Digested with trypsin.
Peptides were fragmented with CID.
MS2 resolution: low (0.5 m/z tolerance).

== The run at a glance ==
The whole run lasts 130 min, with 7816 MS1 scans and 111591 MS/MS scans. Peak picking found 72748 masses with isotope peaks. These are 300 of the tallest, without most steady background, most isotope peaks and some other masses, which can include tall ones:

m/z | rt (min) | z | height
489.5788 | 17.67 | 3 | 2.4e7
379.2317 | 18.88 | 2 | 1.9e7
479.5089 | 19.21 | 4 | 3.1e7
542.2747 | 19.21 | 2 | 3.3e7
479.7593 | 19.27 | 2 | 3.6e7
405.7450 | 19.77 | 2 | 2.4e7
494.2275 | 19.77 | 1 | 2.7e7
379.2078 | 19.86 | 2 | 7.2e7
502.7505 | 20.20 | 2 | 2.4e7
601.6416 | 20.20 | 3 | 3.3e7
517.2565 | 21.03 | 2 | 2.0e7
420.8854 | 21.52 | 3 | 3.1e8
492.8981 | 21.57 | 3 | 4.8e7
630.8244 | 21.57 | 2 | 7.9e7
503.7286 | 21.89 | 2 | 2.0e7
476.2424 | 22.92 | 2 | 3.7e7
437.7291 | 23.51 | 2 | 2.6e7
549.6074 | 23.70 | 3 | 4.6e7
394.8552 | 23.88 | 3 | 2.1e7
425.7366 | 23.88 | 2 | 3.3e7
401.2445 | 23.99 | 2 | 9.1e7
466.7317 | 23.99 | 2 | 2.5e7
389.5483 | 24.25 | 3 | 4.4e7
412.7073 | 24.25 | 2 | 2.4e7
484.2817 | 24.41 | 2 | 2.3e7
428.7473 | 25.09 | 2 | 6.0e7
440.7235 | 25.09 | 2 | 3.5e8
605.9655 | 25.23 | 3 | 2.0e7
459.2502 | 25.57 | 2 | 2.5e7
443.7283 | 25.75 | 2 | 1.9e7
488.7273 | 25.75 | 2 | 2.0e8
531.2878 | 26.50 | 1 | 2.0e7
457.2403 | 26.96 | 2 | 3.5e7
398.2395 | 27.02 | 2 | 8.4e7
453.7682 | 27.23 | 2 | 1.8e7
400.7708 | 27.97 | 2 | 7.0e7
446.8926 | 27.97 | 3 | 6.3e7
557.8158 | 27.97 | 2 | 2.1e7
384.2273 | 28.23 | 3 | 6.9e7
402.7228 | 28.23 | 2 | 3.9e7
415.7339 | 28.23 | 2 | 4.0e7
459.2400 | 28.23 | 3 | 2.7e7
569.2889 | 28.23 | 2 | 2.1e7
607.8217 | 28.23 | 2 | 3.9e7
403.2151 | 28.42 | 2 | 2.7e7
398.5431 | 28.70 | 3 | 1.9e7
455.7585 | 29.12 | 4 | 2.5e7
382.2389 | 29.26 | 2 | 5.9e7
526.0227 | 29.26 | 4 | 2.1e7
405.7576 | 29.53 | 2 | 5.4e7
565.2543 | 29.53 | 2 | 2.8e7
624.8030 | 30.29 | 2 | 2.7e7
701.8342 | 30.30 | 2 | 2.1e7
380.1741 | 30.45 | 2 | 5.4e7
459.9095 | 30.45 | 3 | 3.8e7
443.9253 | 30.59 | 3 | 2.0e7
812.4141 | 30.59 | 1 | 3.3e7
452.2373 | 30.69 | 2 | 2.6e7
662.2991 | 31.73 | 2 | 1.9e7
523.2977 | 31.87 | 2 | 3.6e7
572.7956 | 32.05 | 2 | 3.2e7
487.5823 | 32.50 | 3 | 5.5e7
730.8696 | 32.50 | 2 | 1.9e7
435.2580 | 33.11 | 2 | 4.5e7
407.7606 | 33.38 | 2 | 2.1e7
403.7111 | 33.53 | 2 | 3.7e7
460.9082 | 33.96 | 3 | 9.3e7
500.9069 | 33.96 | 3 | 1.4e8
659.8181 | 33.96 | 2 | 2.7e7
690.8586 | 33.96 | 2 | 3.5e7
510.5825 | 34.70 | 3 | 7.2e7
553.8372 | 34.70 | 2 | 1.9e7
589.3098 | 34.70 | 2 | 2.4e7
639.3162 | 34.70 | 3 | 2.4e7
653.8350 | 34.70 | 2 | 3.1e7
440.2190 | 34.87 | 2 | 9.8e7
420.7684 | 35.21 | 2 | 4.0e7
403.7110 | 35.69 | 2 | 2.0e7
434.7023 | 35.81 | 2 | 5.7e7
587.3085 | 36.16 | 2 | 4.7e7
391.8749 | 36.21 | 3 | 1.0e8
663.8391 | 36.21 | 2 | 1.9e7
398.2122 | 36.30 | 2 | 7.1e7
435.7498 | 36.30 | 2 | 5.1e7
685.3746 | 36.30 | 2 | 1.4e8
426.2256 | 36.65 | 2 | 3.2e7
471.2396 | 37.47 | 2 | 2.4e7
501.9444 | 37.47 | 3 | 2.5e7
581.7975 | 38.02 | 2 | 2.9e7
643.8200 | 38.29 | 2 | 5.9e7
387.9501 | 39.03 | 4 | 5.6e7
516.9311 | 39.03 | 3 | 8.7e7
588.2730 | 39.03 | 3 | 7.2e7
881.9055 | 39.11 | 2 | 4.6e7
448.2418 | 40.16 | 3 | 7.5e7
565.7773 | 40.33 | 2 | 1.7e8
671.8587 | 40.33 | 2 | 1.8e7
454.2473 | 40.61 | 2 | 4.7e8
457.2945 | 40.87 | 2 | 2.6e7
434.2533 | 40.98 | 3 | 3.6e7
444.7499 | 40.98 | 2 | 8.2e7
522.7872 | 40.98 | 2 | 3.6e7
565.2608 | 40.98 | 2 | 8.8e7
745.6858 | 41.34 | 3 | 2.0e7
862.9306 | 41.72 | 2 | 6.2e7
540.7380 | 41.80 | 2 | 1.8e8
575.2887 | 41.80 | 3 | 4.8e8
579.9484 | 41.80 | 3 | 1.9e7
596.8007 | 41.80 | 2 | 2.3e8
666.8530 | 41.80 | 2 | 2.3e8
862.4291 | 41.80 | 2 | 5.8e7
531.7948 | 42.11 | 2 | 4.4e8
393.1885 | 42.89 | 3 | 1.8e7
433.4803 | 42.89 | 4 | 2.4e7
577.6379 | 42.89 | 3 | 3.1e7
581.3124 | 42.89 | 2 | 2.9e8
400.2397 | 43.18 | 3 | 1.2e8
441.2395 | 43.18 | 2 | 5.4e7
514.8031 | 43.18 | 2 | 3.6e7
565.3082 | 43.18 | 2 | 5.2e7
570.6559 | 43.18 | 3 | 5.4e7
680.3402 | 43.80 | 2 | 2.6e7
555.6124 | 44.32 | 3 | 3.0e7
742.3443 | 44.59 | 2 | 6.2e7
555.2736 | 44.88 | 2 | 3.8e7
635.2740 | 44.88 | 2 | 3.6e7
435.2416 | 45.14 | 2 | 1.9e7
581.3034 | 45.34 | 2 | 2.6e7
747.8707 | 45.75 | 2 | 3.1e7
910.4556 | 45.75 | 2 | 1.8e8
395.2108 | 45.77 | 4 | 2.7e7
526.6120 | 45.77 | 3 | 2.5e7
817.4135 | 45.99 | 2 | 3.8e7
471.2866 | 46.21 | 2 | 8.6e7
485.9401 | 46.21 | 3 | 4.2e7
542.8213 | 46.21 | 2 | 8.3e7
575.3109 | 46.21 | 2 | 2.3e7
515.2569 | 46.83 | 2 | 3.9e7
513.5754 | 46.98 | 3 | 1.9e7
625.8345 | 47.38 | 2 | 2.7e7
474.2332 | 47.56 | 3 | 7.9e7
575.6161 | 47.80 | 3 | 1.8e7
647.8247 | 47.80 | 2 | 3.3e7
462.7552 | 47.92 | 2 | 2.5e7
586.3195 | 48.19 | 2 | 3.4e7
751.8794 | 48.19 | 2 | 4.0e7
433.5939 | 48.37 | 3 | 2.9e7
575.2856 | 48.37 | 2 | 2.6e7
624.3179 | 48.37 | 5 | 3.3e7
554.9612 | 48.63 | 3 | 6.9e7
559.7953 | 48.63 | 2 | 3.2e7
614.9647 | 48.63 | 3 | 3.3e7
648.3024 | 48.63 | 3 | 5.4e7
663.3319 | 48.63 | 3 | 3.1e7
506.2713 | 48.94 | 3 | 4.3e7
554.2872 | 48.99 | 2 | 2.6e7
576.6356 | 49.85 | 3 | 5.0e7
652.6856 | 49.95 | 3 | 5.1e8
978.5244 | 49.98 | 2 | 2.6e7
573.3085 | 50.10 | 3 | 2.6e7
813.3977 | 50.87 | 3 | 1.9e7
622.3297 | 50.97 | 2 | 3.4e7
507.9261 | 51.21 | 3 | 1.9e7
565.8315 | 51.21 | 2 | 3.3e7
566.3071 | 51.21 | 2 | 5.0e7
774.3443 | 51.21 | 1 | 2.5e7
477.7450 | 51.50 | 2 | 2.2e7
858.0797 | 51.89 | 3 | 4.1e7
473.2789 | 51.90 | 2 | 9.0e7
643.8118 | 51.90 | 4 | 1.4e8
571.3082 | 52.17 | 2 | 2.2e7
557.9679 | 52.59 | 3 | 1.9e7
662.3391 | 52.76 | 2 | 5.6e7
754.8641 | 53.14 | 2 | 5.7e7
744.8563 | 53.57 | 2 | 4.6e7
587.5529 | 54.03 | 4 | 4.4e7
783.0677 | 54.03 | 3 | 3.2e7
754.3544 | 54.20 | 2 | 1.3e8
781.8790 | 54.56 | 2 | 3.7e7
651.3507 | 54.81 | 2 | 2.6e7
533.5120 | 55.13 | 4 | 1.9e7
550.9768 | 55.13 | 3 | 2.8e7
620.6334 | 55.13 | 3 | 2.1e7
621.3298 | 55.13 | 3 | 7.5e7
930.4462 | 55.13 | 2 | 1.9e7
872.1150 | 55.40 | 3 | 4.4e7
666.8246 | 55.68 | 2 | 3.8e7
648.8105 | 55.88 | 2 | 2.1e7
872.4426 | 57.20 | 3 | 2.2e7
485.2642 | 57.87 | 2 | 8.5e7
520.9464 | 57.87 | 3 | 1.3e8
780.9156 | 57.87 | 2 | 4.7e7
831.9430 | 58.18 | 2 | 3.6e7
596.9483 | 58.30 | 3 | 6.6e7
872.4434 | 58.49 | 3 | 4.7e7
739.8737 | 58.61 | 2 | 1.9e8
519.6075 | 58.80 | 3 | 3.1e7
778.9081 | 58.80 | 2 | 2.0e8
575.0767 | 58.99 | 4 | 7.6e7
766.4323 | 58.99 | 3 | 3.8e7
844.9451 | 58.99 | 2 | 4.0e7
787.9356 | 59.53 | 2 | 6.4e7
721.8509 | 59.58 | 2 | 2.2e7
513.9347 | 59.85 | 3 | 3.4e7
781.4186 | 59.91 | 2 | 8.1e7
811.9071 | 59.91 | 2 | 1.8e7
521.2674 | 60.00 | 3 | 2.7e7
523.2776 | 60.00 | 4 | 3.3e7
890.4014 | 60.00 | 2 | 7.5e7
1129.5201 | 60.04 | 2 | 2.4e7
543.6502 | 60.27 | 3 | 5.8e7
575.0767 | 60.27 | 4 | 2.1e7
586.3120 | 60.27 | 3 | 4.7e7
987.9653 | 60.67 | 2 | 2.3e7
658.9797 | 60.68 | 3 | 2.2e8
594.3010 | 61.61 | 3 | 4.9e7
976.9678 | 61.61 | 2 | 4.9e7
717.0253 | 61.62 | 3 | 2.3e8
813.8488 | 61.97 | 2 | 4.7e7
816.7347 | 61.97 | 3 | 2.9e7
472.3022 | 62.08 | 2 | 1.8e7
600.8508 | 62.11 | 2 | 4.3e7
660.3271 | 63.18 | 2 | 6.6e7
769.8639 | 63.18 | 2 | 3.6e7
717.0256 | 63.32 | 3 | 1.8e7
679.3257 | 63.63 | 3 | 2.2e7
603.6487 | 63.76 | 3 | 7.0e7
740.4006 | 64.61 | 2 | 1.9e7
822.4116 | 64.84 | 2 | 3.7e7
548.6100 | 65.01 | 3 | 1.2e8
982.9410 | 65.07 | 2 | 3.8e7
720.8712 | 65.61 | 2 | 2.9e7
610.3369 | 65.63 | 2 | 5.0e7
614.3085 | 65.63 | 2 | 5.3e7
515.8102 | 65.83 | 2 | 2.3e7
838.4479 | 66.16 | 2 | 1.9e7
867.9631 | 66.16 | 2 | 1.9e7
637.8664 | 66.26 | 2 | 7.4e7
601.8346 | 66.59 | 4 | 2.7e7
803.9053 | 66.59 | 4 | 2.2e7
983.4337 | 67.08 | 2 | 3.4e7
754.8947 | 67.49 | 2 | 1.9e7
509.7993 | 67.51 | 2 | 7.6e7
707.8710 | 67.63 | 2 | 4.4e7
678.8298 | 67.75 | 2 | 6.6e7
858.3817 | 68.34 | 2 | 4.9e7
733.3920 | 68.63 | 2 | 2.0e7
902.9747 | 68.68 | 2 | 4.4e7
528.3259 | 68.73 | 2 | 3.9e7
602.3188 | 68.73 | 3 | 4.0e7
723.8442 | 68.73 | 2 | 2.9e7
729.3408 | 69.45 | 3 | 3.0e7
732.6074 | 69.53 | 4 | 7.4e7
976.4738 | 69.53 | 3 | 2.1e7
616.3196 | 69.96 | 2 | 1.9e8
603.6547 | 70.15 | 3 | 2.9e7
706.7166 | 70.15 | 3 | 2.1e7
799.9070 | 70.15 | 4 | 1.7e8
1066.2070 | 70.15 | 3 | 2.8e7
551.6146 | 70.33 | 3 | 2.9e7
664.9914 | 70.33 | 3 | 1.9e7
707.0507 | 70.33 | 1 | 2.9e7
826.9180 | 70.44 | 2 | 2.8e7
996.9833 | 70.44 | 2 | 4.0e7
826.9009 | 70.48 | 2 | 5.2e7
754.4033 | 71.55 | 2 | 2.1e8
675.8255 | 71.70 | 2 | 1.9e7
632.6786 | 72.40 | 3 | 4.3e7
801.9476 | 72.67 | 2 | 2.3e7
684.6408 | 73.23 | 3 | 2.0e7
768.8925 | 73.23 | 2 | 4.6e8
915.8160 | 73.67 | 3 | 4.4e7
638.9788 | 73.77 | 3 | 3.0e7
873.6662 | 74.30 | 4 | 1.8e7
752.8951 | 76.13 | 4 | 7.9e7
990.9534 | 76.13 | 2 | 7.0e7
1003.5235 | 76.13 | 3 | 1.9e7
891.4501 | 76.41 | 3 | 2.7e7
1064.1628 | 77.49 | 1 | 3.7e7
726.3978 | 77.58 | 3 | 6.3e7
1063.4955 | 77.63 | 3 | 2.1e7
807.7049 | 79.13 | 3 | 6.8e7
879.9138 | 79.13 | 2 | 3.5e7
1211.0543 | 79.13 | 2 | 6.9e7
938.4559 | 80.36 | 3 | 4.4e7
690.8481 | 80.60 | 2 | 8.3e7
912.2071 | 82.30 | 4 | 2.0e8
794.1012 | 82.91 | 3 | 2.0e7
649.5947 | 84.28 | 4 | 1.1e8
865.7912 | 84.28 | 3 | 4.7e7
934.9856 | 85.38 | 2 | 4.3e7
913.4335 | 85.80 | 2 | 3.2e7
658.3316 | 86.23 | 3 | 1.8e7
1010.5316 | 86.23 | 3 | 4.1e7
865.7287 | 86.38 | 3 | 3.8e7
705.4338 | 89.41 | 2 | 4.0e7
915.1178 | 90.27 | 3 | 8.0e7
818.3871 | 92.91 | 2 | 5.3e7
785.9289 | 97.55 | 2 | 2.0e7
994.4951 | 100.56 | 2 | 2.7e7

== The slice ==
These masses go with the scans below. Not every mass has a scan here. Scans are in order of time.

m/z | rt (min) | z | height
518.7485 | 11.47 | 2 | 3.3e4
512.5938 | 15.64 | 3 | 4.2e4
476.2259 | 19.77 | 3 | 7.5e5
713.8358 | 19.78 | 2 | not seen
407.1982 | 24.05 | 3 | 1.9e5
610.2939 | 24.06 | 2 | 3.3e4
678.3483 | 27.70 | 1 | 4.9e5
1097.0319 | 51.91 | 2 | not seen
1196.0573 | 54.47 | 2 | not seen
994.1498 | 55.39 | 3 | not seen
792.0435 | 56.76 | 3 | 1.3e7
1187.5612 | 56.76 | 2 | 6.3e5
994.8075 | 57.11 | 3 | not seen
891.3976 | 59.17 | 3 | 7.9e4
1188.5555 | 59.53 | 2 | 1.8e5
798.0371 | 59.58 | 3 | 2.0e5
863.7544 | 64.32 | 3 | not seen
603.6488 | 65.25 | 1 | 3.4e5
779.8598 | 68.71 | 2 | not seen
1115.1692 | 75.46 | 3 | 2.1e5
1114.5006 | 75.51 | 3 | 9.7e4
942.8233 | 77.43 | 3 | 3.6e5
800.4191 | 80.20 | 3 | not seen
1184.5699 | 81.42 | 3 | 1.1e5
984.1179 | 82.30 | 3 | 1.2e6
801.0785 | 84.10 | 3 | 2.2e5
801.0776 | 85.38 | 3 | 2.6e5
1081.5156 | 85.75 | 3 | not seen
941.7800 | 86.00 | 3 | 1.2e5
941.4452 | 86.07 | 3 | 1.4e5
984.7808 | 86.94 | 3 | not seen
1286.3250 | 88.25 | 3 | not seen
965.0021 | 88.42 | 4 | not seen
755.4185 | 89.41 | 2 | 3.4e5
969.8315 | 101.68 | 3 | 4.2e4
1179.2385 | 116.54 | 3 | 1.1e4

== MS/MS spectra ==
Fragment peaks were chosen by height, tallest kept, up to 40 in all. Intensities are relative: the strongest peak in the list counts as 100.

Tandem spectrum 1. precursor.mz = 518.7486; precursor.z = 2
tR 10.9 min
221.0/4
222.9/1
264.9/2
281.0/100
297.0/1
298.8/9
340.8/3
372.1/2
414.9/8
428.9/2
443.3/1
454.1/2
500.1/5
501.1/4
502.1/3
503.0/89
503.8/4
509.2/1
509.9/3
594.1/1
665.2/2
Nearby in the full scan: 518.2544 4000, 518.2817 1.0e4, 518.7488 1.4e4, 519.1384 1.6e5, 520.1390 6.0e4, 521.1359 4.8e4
Likeliest peptide: ASNVAGSDTSK (prob. 90%)
Fragment matches: b4 372.1, b6 500.1, precursor-H2O²⁺ 509.9, y7 665.2

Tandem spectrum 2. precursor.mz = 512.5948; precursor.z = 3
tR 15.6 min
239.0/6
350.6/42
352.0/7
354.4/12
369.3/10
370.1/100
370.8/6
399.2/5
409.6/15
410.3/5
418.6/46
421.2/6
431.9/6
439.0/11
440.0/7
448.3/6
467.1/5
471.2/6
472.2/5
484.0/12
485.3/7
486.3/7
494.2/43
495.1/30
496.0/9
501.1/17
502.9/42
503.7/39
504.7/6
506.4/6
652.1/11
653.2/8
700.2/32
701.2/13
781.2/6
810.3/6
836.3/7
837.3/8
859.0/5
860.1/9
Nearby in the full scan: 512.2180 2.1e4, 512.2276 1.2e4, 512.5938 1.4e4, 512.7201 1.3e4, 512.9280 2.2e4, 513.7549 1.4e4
Likeliest peptide: QRAPPASQPAQDGGR (prob. 90%)
Fragment matches: y7²⁺ 350.6, b8²⁺ 418.6, y10²⁺ 494.2, b10²⁺ 502.9, y7 700.2, y7 isotope 701.2, y8-H2O 810.3, b8 836.3

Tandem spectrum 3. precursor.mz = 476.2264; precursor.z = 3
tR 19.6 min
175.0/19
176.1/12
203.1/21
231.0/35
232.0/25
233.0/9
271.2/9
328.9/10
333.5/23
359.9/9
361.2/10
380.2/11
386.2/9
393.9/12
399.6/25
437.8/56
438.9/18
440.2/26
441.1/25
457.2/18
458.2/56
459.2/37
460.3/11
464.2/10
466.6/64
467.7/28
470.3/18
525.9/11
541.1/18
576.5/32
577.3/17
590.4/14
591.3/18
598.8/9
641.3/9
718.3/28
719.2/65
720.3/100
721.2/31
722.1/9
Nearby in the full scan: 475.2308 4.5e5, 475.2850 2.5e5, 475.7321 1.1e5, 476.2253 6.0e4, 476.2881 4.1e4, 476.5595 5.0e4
Likeliest peptide: DDKEMPAVHEQK (prob. 99%)
Fragment matches: b2 231.0, y4²⁺ 271.2, y3-H2O 386.2, y11³⁺ 437.8, y4 541.1, b10²⁺ 576.5, y10²⁺ 598.8, b11²⁺ 641.3

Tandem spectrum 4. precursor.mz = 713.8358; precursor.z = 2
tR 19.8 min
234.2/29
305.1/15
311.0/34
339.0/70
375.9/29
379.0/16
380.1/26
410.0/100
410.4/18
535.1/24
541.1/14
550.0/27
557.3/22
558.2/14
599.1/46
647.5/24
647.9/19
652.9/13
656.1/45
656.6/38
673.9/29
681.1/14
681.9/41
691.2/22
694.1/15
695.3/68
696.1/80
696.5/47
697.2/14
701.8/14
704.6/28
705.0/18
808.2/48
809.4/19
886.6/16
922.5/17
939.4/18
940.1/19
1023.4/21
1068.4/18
Likeliest peptide: DDKEMPAVHEQK (prob. 99%)
Fragment matches: y9²⁺ 535.1, y4 541.1, y10²⁺ 599.1, y11²⁺ 656.6, precursor-H2O²⁺ 704.6, y7 808.2, b8 886.6, y8-NH3 922.5, y8 939.4, b9 1023.4, y9 1068.4

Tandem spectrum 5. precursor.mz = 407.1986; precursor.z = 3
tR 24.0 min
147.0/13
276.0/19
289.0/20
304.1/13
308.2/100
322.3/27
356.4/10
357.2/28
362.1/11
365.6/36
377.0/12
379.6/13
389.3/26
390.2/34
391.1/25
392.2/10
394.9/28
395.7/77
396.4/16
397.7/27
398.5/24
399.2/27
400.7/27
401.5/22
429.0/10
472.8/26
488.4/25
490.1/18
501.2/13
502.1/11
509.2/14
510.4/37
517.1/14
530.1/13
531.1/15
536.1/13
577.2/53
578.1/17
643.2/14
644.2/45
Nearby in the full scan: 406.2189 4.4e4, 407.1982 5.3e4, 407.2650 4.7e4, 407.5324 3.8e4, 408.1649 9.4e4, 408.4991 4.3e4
Likeliest peptide: DEREISVDEK (prob. 99%)
Fragment matches: y1 147.0, y2 276.0, y5²⁺ 289.0, b5²⁺ 322.3, b6²⁺ 365.6, b8²⁺ 472.8, y8²⁺ 488.4, y4 490.1, b4 530.1, y5 577.2, y5 isotope 578.1, b5 643.2

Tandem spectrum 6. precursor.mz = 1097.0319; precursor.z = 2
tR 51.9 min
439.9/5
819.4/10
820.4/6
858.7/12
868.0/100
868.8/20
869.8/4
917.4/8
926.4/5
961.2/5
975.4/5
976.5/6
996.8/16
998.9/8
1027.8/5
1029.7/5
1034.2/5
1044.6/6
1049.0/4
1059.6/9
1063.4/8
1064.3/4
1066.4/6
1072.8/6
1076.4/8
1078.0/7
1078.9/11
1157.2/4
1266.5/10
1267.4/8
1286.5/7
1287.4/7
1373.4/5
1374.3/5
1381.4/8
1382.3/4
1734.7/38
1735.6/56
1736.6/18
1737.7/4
Likeliest peptide: SLASVPQQN[Deamidated]GFSGVSETAGAQR picked at isotope +1 (prob. 75%)
Fragment matches: y8 or y16²⁺ 819.4, y17-H2O²⁺ 858.7, y17²⁺ 868.0, y18²⁺ 917.4, b9 926.4, y19²⁺ 961.2, y10 975.4, y20²⁺ 996.8, y13 1266.5, y13 isotope 1267.4, b14 1373.4, b14 isotope 1374.3, y14 1381.4, y14 isotope 1382.3, y17 1734.7

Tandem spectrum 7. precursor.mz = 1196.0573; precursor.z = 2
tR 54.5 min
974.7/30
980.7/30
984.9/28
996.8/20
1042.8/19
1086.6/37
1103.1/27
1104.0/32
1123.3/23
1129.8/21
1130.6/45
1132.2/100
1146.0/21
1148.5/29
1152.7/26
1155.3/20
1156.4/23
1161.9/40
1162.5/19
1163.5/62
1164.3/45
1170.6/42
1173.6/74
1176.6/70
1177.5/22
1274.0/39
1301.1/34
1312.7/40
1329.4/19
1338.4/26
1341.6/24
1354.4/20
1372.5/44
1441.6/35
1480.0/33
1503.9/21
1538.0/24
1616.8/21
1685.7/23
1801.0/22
Likeliest peptide: no peptide assigned

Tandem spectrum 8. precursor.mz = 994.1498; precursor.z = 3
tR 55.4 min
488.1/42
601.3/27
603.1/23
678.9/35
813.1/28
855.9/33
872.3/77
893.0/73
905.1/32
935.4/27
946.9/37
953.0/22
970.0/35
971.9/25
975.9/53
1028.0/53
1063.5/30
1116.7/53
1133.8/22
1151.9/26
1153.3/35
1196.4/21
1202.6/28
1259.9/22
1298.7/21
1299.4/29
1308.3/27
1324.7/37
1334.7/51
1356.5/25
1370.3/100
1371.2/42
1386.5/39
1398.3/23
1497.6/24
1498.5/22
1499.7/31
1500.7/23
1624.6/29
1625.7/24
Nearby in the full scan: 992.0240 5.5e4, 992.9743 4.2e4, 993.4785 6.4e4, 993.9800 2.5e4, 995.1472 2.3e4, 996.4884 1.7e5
Likeliest peptide: LQAALDNEAGGRPAMEPGNGSLDLGGDAAGR (prob. 90%)
Fragment matches: y7 603.1, y15²⁺ 678.9, b16²⁺ 813.1, y19²⁺ 893.0, b19²⁺ 946.9, b20²⁺ 975.9, y22²⁺ 1028.0, y23²⁺ 1063.5, b12 1196.4, y13 1202.6, y14 1259.9, y27²⁺ 1299.4, y28²⁺ 1334.7, y15 1356.5, y29²⁺ 1370.3, b16 1624.6, b16 isotope 1625.7

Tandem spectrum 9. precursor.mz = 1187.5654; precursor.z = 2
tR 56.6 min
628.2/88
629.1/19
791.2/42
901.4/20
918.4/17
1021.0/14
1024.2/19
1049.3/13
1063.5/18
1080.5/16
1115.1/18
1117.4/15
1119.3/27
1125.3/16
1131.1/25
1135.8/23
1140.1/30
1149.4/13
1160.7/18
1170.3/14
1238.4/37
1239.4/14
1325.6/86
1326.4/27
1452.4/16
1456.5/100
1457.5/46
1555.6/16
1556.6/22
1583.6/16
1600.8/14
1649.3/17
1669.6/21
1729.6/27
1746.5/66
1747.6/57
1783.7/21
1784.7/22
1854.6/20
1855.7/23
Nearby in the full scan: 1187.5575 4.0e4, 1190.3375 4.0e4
Likeliest peptide: KDLYANNVMSGGTTMYPGIADR (prob. 90%)
Fragment matches: y6 628.2, y6 isotope 629.1, y7 791.2, b8-NH3 901.4, b8 918.4, b9 1049.3, b10-NH3 1119.3, y12 1238.4, y12 isotope 1239.4, y13 1325.6, y14 1456.5, y14 isotope 1457.5, y15 1555.6, b15 1583.6, y16 1669.6, b16-NH3 1729.6, b16 1746.5, b16 isotope 1747.6, y17 1783.7, y17 isotope 1784.7, y18 1854.6, y18 isotope 1855.7

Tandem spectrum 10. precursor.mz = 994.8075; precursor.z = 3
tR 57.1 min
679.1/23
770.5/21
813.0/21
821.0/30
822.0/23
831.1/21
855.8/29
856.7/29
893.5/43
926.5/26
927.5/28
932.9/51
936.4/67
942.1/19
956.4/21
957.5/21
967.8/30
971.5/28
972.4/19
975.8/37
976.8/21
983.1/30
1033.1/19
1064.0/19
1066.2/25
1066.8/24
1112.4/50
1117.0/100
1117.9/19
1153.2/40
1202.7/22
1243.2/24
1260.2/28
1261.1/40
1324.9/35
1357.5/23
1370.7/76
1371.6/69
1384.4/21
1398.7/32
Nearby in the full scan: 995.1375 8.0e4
Likeliest peptide: LQAALDNEAGGRPAMEPGN[Deamidated]GSLDLGGDAAGR picked at isotope +1 (prob. 40%)
Fragment matches: y15²⁺ 679.1, b16²⁺ 813.0, y9 831.1, y19²⁺ 893.5, y20²⁺ 971.5, b20²⁺ 975.8, y23²⁺ 1064.0, b22-H2O²⁺ 1066.8, y26²⁺ 1243.2, y15 1357.5, y29²⁺ 1370.7

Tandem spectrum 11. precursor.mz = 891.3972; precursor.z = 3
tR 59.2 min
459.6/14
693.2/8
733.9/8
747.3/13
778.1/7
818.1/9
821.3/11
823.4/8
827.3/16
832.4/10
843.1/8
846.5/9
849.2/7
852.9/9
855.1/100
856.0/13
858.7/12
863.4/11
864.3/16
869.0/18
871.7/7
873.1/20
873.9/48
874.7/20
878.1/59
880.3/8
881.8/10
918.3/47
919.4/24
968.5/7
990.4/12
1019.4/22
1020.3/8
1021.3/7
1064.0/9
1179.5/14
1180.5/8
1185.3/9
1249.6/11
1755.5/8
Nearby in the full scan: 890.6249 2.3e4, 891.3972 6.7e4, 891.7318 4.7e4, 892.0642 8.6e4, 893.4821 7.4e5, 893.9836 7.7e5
Likeliest peptide: LSVREEEGDAEDYC[Carbamidomethyl]TPGAFELER (prob. 90%)
Fragment matches: y8²⁺ 459.6, y5 693.2, b13²⁺ or y6-NH3 747.3, y7 821.3, b14²⁺ 827.3, b7 843.1, b15-H2O²⁺ 869.0, b15²⁺ 878.1, y8 918.3, y8 isotope 919.4, b18²⁺ 990.4, y9 1019.4, y9 isotope 1020.3, b19²⁺ 1064.0, y10 1179.5, y10 isotope 1180.5, b21²⁺ 1185.3, b22²⁺ 1249.6, y15-NH3 1755.5

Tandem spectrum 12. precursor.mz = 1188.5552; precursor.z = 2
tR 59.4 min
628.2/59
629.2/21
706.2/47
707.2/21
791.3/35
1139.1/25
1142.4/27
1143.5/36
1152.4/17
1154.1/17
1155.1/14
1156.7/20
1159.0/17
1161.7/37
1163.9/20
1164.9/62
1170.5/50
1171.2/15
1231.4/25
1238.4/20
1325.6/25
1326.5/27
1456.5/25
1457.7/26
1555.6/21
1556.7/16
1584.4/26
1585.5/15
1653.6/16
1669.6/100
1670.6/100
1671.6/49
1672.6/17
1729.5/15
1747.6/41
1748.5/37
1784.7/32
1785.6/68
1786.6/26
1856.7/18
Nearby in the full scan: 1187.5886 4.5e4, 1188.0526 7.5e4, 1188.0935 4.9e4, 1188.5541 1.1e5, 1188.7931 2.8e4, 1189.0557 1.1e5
Likeliest peptide: KDLYAN[Deamidated]NVMSGGTTMYPGIADR picked at isotope +1 (prob. 50%); or KDLYANN[Deamidated]VMSGGTTMYPGIADR picked at isotope +1 (prob. 35%)
Fragment matches (top candidate): y6 628.2, y6 isotope 629.2, b6 706.2, b6 isotope 707.2, y7 791.3, y12 1238.4, y13 1325.6, y14 1456.5, y14 isotope 1457.7, y15 1555.6, y15 isotope 1556.7, y16 1669.6, y16 isotope 1670.6, b16 1747.6, b16 isotope 1748.5, y17 1784.7

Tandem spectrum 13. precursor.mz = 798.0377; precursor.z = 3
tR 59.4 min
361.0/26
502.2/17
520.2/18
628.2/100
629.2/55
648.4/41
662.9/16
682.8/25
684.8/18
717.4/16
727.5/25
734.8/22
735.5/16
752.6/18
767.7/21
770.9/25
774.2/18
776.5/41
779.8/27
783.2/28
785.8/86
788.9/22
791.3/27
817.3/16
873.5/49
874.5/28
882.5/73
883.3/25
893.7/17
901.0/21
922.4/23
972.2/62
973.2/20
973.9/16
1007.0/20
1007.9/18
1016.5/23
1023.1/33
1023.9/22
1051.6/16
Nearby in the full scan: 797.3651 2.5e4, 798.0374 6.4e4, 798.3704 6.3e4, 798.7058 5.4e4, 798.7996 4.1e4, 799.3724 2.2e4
Likeliest peptide: KDLYANN[Deamidated]VM[Oxidation]SGGTTMYPGIADR picked at isotope +1 (prob. 35%); or KDLYAN[Deamidated]NVM[Oxidation]SGGTTMYPGIADR picked at isotope +1 (prob. 30%)
Fragment matches (top candidate): y3 361.0, b4-H2O 502.2, b4 520.2, y6 628.2, y6 isotope 629.2, b13²⁺ 684.8, b14²⁺ 735.5, y7-NH3 774.2, y7 791.3, b16-H2O²⁺ 873.5, b16²⁺ 882.5, y17²⁺ 901.0, y8 922.4, b19-H2O²⁺ 1007.0, y9 1023.1, b20²⁺ 1051.6

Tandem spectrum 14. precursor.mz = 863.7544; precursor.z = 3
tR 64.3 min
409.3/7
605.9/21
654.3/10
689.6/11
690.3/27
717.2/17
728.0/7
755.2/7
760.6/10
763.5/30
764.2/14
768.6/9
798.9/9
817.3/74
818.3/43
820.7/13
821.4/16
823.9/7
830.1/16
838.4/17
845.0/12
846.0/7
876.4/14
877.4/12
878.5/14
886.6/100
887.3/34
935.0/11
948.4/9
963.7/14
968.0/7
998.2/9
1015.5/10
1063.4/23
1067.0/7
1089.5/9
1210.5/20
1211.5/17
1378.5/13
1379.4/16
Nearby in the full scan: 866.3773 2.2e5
Likeliest peptide: VRAEPTPSPQFPFADMPPPDTYK picked at isotope +1 (prob. 90%)
Fragment matches: y7²⁺ 409.3, b11²⁺ 605.9, b6 or b12²⁺ 654.3, y12²⁺ 690.3, b13²⁺ 728.0, b14²⁺ or y13²⁺ 763.5, y7 817.3, y7 isotope 818.3, b15²⁺ 820.7, b8 838.4, y15²⁺ 876.4, b16²⁺ 886.6, b17²⁺ 935.0, y8 948.4, y17²⁺ 968.0, b10 or y9 1063.4, y19²⁺ 1067.0, b20²⁺ 1089.5, b11 1210.5, b11 isotope 1211.5, y12 1378.5

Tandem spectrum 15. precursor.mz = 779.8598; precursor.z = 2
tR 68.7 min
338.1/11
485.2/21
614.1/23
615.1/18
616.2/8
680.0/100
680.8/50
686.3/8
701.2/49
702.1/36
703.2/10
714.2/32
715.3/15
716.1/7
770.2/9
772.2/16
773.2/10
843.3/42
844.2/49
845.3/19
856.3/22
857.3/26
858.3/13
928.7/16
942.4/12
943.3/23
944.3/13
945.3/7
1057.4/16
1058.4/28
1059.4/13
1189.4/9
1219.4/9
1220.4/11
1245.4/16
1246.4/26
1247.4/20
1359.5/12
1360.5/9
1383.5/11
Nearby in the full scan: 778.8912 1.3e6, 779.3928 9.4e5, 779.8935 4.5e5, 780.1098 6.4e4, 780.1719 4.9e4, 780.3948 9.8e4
Likeliest peptide: SWGSSPVRDSGMHR (prob. 90%)
Fragment matches: b7 701.2, b8 857.3, y7 858.3, a12 1219.4

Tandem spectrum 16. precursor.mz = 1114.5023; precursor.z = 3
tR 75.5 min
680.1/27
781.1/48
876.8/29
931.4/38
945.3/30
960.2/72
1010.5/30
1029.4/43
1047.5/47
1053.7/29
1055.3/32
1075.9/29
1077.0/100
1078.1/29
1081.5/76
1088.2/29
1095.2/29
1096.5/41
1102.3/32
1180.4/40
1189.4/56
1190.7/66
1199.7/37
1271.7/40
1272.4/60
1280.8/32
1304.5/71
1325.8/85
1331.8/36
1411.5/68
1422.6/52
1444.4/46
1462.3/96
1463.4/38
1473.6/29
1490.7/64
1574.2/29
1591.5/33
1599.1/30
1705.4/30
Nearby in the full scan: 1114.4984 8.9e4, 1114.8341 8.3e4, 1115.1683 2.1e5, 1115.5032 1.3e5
Likeliest peptide: FSFHDNTAFLEISQLEGTDSGTYTC[Carbamidomethyl]SATNK (prob. 90%)
Fragment matches: y6 680.1, y7 781.1, y18²⁺ 960.2, b18-H2O²⁺ 1010.5, b19²⁺ 1077.0, y20²⁺ 1081.5, y10 1102.3, b10 1180.4, y11 1189.4, b22²⁺ 1199.7, b23²⁺ 1280.8, y12 1304.5, b24²⁺ 1331.8, b25²⁺ 1411.5, b12 1422.6, y14 1462.3, y14 isotope 1463.4, b27²⁺ 1490.7, y15 1591.5

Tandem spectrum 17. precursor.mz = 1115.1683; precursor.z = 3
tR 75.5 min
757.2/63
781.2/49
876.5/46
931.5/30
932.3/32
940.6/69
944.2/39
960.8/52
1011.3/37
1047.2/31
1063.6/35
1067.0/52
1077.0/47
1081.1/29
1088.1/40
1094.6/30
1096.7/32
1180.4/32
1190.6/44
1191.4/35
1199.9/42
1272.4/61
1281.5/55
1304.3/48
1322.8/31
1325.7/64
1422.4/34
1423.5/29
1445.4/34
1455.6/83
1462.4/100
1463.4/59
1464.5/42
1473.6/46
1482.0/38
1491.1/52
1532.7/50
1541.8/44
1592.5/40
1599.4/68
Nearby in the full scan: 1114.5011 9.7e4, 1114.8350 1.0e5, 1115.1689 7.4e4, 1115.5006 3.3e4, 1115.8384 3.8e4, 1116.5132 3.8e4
Likeliest peptide: FSFHDNTAFLEISQ[Deamidated]LEGTDSGTYTC[Carbamidomethyl]SATNK picked at isotope +1 (prob. 70%); or FSFHDNTAFLEISQLEGTDSGTYTC[Carbamidomethyl]SATN[Deamidated]K picked at isotope +1 (prob. 5%)
Fragment matches (top candidate): y7 781.2, b15²⁺ 876.5, y8 944.2, y18²⁺ 960.8, b10 1180.4, b22²⁺ 1199.9, b23²⁺ 1281.5, y12 1304.3, b12 1422.4, b12 isotope 1423.5, b26²⁺ 1455.6, y14 1462.4, y14 isotope 1463.4, b27²⁺ 1491.1, b28²⁺ 1541.8

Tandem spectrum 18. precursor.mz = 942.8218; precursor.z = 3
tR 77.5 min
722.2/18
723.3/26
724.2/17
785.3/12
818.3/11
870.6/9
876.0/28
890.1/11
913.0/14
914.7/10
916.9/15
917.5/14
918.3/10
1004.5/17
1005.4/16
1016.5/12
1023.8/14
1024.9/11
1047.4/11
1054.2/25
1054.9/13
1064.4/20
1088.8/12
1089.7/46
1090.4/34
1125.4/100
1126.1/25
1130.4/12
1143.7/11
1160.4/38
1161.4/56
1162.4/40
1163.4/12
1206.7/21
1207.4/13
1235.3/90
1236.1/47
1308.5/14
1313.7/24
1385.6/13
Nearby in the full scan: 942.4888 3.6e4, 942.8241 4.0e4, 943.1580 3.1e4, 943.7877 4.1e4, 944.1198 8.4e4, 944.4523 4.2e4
Likeliest peptide: SLGVGYAAVDNPIFYKPNTAMLLGDAK picked at isotope +1 (prob. 85%)
Fragment matches: y14²⁺ 785.3, y8 or b9 818.3, y25³⁺ 876.0, y16²⁺ 890.1, y18²⁺ or b19²⁺ 1004.5, y10-NH3 1016.5, b11 1047.4, y19²⁺ 1054.2, y20²⁺ 1089.7, y21²⁺ 1125.4, y11 1130.4, y22²⁺ 1206.7, y23²⁺ 1235.3

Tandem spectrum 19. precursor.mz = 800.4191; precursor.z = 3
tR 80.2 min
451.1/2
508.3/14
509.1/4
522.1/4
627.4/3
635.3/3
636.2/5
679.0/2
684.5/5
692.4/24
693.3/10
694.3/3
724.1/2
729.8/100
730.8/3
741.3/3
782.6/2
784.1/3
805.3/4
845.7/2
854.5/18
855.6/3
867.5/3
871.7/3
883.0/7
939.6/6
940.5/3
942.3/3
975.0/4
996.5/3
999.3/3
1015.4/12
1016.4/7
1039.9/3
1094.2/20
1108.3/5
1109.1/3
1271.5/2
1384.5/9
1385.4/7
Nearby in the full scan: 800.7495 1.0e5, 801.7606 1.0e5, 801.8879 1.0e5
Likeliest peptide: IANDNSLNHEYLPILGLAEFR (prob. 99%)
Fragment matches: y3 451.1, y9²⁺ 508.3, y4 522.1, y5 635.3, b11²⁺ 636.2, y6 692.4, y6 isotope 693.3, b13²⁺ 741.3, y7 805.3, b15²⁺ 854.5, b16²⁺ 883.0, b17²⁺ 939.6, b18²⁺ 975.0, y9 1015.4, y9 isotope 1016.4, b11 1271.5, b12 1384.5, b12 isotope 1385.4

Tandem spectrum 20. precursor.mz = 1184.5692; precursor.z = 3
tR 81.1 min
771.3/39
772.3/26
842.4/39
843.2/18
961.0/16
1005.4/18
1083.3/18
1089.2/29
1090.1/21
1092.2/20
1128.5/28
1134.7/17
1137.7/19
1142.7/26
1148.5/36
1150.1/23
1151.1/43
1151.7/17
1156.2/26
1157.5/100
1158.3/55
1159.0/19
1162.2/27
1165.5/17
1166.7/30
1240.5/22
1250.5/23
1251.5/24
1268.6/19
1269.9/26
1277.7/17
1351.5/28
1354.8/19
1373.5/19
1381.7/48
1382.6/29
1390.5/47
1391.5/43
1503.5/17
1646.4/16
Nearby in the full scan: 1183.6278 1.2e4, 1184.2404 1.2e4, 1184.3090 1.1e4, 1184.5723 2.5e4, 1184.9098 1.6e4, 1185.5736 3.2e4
Likeliest peptide: M[Oxidation]FIIDKVDGDVC[Carbamidomethyl]SLNEFSITGSTYAPEGEVLK picked at isotope +1 (prob. 90%)
Fragment matches: y7 771.3, y8 842.4, y8 isotope 843.2, y9 1005.4, b20²⁺ 1151.1, y21²⁺ 1151.7, y12 1250.5, y13 1351.5, b25-H2O²⁺ 1381.7, b25²⁺ 1390.5, b27²⁺ 1503.5, b30²⁺ 1646.4

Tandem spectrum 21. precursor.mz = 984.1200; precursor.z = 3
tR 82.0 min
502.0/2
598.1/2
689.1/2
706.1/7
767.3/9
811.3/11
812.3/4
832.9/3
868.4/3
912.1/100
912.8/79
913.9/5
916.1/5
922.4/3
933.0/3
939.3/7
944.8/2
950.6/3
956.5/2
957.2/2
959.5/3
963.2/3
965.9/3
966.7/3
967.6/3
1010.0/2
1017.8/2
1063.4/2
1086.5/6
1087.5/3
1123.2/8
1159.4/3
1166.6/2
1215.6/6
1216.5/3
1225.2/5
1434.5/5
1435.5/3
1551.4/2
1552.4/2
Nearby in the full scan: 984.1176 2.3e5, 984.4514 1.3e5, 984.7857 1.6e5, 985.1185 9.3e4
Likeliest peptide: C[Carbamidomethyl]C[Carbamidomethyl]AEANPPAC[Carbamidomethyl]YGTVLAEFQPLVEEPK (prob. 90%)
Fragment matches: y4 502.0, b6-NH3 689.1, b6 706.1, b14-H2O²⁺ 767.3, y7 811.3, y7 isotope 812.3, b15²⁺ 832.9, b16²⁺ 868.4, y8-NH3 922.4, b17²⁺ 933.0, y8 939.3, y9 1086.5, y9 isotope 1087.5, y20²⁺ 1123.2, b21-H2O²⁺ 1166.6, b22²⁺ 1225.2, b13-H2O 1434.5, b14 1551.4, b14 isotope 1552.4

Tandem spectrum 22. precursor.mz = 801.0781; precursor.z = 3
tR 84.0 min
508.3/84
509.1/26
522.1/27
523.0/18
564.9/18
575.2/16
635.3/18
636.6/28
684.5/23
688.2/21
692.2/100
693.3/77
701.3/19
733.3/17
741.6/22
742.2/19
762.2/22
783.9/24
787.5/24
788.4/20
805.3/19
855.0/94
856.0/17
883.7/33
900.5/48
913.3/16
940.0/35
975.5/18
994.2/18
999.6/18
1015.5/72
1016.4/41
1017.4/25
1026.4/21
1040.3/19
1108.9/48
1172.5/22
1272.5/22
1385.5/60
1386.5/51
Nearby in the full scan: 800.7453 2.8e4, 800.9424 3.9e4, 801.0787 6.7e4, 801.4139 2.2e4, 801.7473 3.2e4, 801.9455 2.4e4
Likeliest peptide: IANDN[Deamidated]SLNHEYLPILGLAEFR picked at isotope +1 (prob. 45%); or IANDNSLN[Deamidated]HEYLPILGLAEFR picked at isotope +1 (prob. 45%)
Fragment matches (top candidate): y9²⁺ 508.3, y4 522.1, y10²⁺ 564.9, y5 635.3, b11²⁺ 636.6, y6 692.2, y18³⁺ or a7 701.3, b13²⁺ 741.6, y7 805.3, b15²⁺ 855.0, b16²⁺ 883.7, b17²⁺ 940.0, b18²⁺ 975.5, y17²⁺ 994.2, y9 1015.5, y9 isotope 1016.4, b19²⁺ 1040.3, y19²⁺ 1108.9, b11 1272.5, b12 1385.5, b12 isotope 1386.5

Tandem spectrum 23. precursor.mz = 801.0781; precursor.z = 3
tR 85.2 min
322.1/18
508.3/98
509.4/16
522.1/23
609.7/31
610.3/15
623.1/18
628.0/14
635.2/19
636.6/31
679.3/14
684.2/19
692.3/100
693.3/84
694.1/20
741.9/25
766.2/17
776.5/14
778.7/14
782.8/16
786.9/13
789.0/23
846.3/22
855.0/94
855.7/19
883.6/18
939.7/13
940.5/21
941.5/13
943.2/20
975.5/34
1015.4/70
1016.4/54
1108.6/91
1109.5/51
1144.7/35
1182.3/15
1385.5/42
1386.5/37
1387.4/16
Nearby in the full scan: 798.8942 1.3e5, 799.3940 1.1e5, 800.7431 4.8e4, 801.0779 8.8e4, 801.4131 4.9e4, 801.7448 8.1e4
Likeliest peptide: IAN[Deamidated]DNSLNHEYLPILGLAEFR picked at isotope +1 (prob. 45%); or IANDNSLN[Deamidated]HEYLPILGLAEFR picked at isotope +1 (prob. 40%)
Fragment matches (top candidate): y2 322.1, y9²⁺ 508.3, y4 522.1, y5 635.2, b11²⁺ 636.6, b12-H2O²⁺ 684.2, y6 692.3, b13²⁺ 741.9, b15-NH3²⁺ or b15-H2O²⁺ 846.3, b15²⁺ 855.0, b16²⁺ 883.6, b17²⁺ 940.5, b18²⁺ 975.5, y9 1015.4, y9 isotope 1016.4, y19²⁺ 1108.6, b12 1385.5, b12 isotope 1386.5

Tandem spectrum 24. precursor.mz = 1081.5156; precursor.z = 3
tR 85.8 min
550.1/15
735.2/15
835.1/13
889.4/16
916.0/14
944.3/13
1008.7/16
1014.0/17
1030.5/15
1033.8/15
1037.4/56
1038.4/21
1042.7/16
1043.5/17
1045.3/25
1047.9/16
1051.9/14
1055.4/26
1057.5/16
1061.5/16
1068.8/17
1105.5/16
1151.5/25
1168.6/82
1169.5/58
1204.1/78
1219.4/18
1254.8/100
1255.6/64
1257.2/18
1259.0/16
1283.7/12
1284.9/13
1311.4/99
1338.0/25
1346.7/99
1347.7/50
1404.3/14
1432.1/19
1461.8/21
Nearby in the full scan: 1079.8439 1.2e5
Likeliest peptide: DTYGIALTAYVNEAQEQTSFYHTFSSAVK picked at isotope +1 (prob. 85%)
Fragment matches: b5 550.1, y16²⁺ 916.0, y18²⁺ 1037.4, b11 or y20²⁺ 1168.6, y21²⁺ 1204.1, y22²⁺ 1254.8, y23²⁺ 1311.4, y24²⁺ 1346.7, y26²⁺ 1432.1

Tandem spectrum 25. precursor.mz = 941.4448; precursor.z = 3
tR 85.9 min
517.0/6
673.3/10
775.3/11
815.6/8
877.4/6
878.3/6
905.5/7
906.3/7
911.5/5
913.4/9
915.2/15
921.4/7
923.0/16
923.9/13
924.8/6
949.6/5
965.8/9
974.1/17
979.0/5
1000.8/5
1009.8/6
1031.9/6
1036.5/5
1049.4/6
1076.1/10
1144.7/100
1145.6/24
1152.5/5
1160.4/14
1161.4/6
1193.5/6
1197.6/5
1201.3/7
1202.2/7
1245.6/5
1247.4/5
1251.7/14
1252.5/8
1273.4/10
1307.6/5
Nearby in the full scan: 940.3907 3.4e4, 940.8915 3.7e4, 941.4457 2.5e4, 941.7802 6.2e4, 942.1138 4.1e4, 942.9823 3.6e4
Likeliest peptide: C[Carbamidomethyl]C[Carbamidomethyl]TLPEDQRLPC[Carbamidomethyl]VEDYLSAILNR (prob. 90%)
Fragment matches: y6 673.3, y13²⁺ 775.3, b13²⁺ 815.6, y8 949.6, y16²⁺ 974.1, y19²⁺ 1144.7, b9 1160.4, b9 isotope 1161.4, y10 1193.5, y20²⁺ 1201.3, y21²⁺ 1251.7, b10 1273.4

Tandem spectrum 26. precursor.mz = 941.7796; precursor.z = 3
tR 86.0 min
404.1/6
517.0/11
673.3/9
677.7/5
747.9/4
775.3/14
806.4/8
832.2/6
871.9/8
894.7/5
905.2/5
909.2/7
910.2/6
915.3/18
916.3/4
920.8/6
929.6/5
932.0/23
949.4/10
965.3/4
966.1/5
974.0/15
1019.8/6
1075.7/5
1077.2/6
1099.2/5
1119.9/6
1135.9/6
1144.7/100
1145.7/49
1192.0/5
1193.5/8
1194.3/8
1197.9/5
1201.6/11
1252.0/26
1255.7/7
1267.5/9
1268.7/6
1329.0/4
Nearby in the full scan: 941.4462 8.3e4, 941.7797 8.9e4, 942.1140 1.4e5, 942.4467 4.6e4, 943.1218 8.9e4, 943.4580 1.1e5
Likeliest peptide: C[Carbamidomethyl]C[Carbamidomethyl]TLPEDQRLPC[Carbamidomethyl]VEDYLSAILNR picked at isotope +1 (prob. 70%)
Fragment matches: b3-H2O 404.1, b4-H2O 517.0, y6 673.3, y13²⁺ 775.3, b13-H2O²⁺ 806.4, y8 949.4, y16²⁺ 974.0, y19²⁺ 1144.7, y20-H2O²⁺ 1192.0, y10 1193.5, y21²⁺ 1252.0, b21²⁺ 1267.5

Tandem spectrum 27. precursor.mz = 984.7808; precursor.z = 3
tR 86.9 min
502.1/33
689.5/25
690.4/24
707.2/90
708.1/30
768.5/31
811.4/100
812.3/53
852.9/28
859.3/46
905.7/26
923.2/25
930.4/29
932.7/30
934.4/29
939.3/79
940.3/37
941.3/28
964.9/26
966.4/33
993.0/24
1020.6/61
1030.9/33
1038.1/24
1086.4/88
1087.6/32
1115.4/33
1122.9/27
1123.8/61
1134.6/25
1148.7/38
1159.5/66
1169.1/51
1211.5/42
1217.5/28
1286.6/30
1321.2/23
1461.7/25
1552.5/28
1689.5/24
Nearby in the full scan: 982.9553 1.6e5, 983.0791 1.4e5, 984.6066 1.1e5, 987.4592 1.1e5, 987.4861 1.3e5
Likeliest peptide: C[Carbamidomethyl]C[Carbamidomethyl]AEAN[Deamidated]PPAC[Carbamidomethyl]YGTVLAEFQPLVEEPK picked at isotope +1 (prob. 85%)
Fragment matches: y4 502.1, b6 707.2, b6 isotope 708.1, y7 811.4, y7 isotope 812.3, y8 939.3, y8 isotope 940.3, y9 1086.4, y9 isotope 1087.6, y20²⁺ 1122.9, y11 1286.6, b14 1552.5

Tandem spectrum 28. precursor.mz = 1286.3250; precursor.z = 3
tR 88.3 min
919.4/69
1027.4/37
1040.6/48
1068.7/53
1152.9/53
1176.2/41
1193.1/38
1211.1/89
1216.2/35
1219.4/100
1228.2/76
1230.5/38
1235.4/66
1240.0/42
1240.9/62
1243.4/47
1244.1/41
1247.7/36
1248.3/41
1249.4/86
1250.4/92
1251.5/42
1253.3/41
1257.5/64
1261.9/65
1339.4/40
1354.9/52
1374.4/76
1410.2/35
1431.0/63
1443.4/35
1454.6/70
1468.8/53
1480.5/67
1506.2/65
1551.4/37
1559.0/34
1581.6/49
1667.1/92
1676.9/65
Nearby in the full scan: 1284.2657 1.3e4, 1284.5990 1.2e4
Likeliest peptide: AENPLGSASAAAALVVDSDAEVAGPPGTSTATLLAHLQQR (prob. 60%)
Fragment matches: b12 1040.6, y30²⁺ 1480.5, y35²⁺ 1667.1

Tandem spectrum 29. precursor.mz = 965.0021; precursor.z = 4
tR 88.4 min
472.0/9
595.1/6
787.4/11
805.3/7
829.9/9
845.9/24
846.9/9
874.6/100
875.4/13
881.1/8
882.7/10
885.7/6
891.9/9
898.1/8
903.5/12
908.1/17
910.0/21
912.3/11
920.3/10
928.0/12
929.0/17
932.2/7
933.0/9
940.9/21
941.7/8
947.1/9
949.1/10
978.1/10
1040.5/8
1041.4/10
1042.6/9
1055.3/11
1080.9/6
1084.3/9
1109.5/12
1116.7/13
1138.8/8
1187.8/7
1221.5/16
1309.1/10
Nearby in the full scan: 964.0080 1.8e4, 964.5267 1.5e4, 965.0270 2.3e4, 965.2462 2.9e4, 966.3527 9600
Likeliest peptide: AENPLGSASAAAALVVDSDAEVAGPPGTSTATLLAHLQQR (prob. 60%)
Fragment matches: y17²⁺ 874.6, y18²⁺ 910.0, b12 1040.5, b24²⁺ 1084.3

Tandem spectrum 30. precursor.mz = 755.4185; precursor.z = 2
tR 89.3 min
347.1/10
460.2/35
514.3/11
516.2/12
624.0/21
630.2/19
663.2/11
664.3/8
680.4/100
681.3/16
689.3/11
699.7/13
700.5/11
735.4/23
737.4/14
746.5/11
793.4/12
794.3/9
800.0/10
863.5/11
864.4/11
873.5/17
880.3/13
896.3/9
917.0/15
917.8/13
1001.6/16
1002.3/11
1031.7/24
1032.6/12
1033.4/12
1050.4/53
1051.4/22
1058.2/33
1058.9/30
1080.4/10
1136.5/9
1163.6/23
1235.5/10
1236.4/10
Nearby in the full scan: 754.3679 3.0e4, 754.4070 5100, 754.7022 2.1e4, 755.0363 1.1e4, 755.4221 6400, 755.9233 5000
Likeliest peptide: FLITNYQGILTLN (prob. 80%)
Fragment matches: y3 347.1, y4 460.2, y6 630.2, precursor-H2O²⁺ 746.5, b7 880.3, b9-NH3 1033.4, b9 1050.4, b9 isotope 1051.4, y10 1136.5, b10 1163.6

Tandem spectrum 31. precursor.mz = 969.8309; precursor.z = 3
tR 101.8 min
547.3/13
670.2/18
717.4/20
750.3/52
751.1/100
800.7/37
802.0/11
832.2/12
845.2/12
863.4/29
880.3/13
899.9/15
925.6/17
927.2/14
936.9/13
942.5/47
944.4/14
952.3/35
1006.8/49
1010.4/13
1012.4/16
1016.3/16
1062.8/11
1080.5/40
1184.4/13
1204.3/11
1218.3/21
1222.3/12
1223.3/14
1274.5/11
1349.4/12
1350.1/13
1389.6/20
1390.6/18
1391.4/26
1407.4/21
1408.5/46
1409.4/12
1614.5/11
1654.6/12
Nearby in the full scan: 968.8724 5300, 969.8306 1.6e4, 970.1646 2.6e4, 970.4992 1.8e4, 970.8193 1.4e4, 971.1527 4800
Likeliest peptide: GLYGIN[Deamidated]EDVFLSVPC[Carbamidomethyl]ILGQNGISDVVK (prob. 80%)
Fragment matches: y5 547.3, y7 717.4, y14²⁺ 750.3, b8-H2O 845.2, b8 863.4, y17²⁺ 899.9, y9-NH3 942.5, b9-H2O 944.4, y10 1016.3, y20²⁺ 1080.5, b13 1408.5, b13 isotope 1409.4

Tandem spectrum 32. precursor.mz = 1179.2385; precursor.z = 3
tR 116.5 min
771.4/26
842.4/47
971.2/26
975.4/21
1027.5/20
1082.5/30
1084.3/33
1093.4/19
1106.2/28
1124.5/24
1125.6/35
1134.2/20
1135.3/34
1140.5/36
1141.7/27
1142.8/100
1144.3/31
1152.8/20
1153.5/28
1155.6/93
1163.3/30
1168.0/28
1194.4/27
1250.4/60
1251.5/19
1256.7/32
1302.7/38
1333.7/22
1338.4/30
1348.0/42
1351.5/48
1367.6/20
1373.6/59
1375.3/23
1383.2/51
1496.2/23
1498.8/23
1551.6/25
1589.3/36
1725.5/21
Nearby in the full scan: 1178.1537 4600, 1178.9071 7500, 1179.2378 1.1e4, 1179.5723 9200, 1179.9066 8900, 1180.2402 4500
Likeliest peptide: MFIIDKVDGDVC[Carbamidomethyl]SLN[Deamidated]EFSITGSTYAPEGEVLK (prob. 50%); or MFIIDKVDGDVC[Carbamidomethyl]SLNEFSITGSTYAPEGEVLK picked at isotope +1 (prob. 20%)
Fragment matches (top candidate): y7 771.4, y8 842.4, b18-H2O²⁺ 1027.5, b19²⁺ 1093.4, b10 or b20-H2O²⁺ 1134.2, b21-H2O²⁺ or b21-NH3²⁺ 1163.3, y12 1250.4, y12 isotope 1251.5, y13-H2O 1333.7, b24-H2O²⁺ 1338.4, b24²⁺ 1348.0, y13 1351.5, b25²⁺ 1383.2, b27²⁺ 1496.2, y15 1551.6, b29²⁺ 1589.3

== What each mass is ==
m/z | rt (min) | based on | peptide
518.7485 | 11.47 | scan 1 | ASNVAGSDTSK
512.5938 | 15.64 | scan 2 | QRAPPASQPAQDGGR
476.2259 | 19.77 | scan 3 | DDKEMPAVHEQK
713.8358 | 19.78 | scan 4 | DDKEMPAVHEQK
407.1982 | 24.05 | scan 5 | DEREISVDEK
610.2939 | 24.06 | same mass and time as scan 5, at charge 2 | DEREISVDEK
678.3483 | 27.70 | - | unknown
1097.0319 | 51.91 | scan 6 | SLASVPQQN[Deamidated]GFSGVSETAGAQR picked at isotope +1 (uncertain)
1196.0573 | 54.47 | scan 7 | unknown
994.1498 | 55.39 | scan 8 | LQAALDNEAGGRPAMEPGNGSLDLGGDAAGR
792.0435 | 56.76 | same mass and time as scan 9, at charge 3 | KDLYANNVMSGGTTMYPGIADR
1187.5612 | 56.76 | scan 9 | KDLYANNVMSGGTTMYPGIADR
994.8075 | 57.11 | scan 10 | LQAALDNEAGGRPAMEPGN[Deamidated]GSLDLGGDAAGR picked at isotope +1 (only a guess)
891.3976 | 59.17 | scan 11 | LSVREEEGDAEDYC[Carbamidomethyl]TPGAFELER
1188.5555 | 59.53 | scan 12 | KDLYAN[Deamidated]NVMSGGTTMYPGIADR picked at isotope +1 (uncertain)
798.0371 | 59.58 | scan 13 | KDLYANN[Deamidated]VM[Oxidation]SGGTTMYPGIADR picked at isotope +1 (only a guess)
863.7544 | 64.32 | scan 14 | VRAEPTPSPQFPFADMPPPDTYK picked at isotope +1
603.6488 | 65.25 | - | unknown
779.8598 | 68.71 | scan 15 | SWGSSPVRDSGMHR
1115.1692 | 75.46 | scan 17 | FSFHDNTAFLEISQ[Deamidated]LEGTDSGTYTC[Carbamidomethyl]SATNK picked at isotope +1 (uncertain)
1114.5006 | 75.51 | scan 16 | FSFHDNTAFLEISQLEGTDSGTYTC[Carbamidomethyl]SATNK
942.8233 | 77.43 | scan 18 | SLGVGYAAVDNPIFYKPNTAMLLGDAK picked at isotope +1
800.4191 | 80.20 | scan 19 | IANDNSLNHEYLPILGLAEFR
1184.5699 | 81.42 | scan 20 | M[Oxidation]FIIDKVDGDVC[Carbamidomethyl]SLNEFSITGSTYAPEGEVLK picked at isotope +1
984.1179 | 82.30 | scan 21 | C[Carbamidomethyl]C[Carbamidomethyl]AEANPPAC[Carbamidomethyl]YGTVLAEFQPLVEEPK
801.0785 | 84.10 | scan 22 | IANDN[Deamidated]SLNHEYLPILGLAEFR picked at isotope +1 (uncertain)
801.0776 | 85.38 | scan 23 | IAN[Deamidated]DNSLNHEYLPILGLAEFR picked at isotope +1 (uncertain)
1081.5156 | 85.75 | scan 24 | DTYGIALTAYVNEAQEQTSFYHTFSSAVK picked at isotope +1
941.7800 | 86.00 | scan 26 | C[Carbamidomethyl]C[Carbamidomethyl]TLPEDQRLPC[Carbamidomethyl]VEDYLSAILNR picked at isotope +1 (uncertain)
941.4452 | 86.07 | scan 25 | C[Carbamidomethyl]C[Carbamidomethyl]TLPEDQRLPC[Carbamidomethyl]VEDYLSAILNR
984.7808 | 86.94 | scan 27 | C[Carbamidomethyl]C[Carbamidomethyl]AEAN[Deamidated]PPAC[Carbamidomethyl]YGTVLAEFQPLVEEPK picked at isotope +1
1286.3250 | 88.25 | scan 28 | AENPLGSASAAAALVVDSDAEVAGPPGTSTATLLAHLQQR (uncertain)
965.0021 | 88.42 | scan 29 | AENPLGSASAAAALVVDSDAEVAGPPGTSTATLLAHLQQR (uncertain)
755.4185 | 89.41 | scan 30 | FLITNYQGILTLN (uncertain)
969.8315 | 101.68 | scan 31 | GLYGIN[Deamidated]EDVFLSVPC[Carbamidomethyl]ILGQNGISDVVK (uncertain)
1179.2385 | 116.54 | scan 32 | MFIIDKVDGDVC[Carbamidomethyl]SLN[Deamidated]EFSITGSTYAPEGEVLK (only a guess)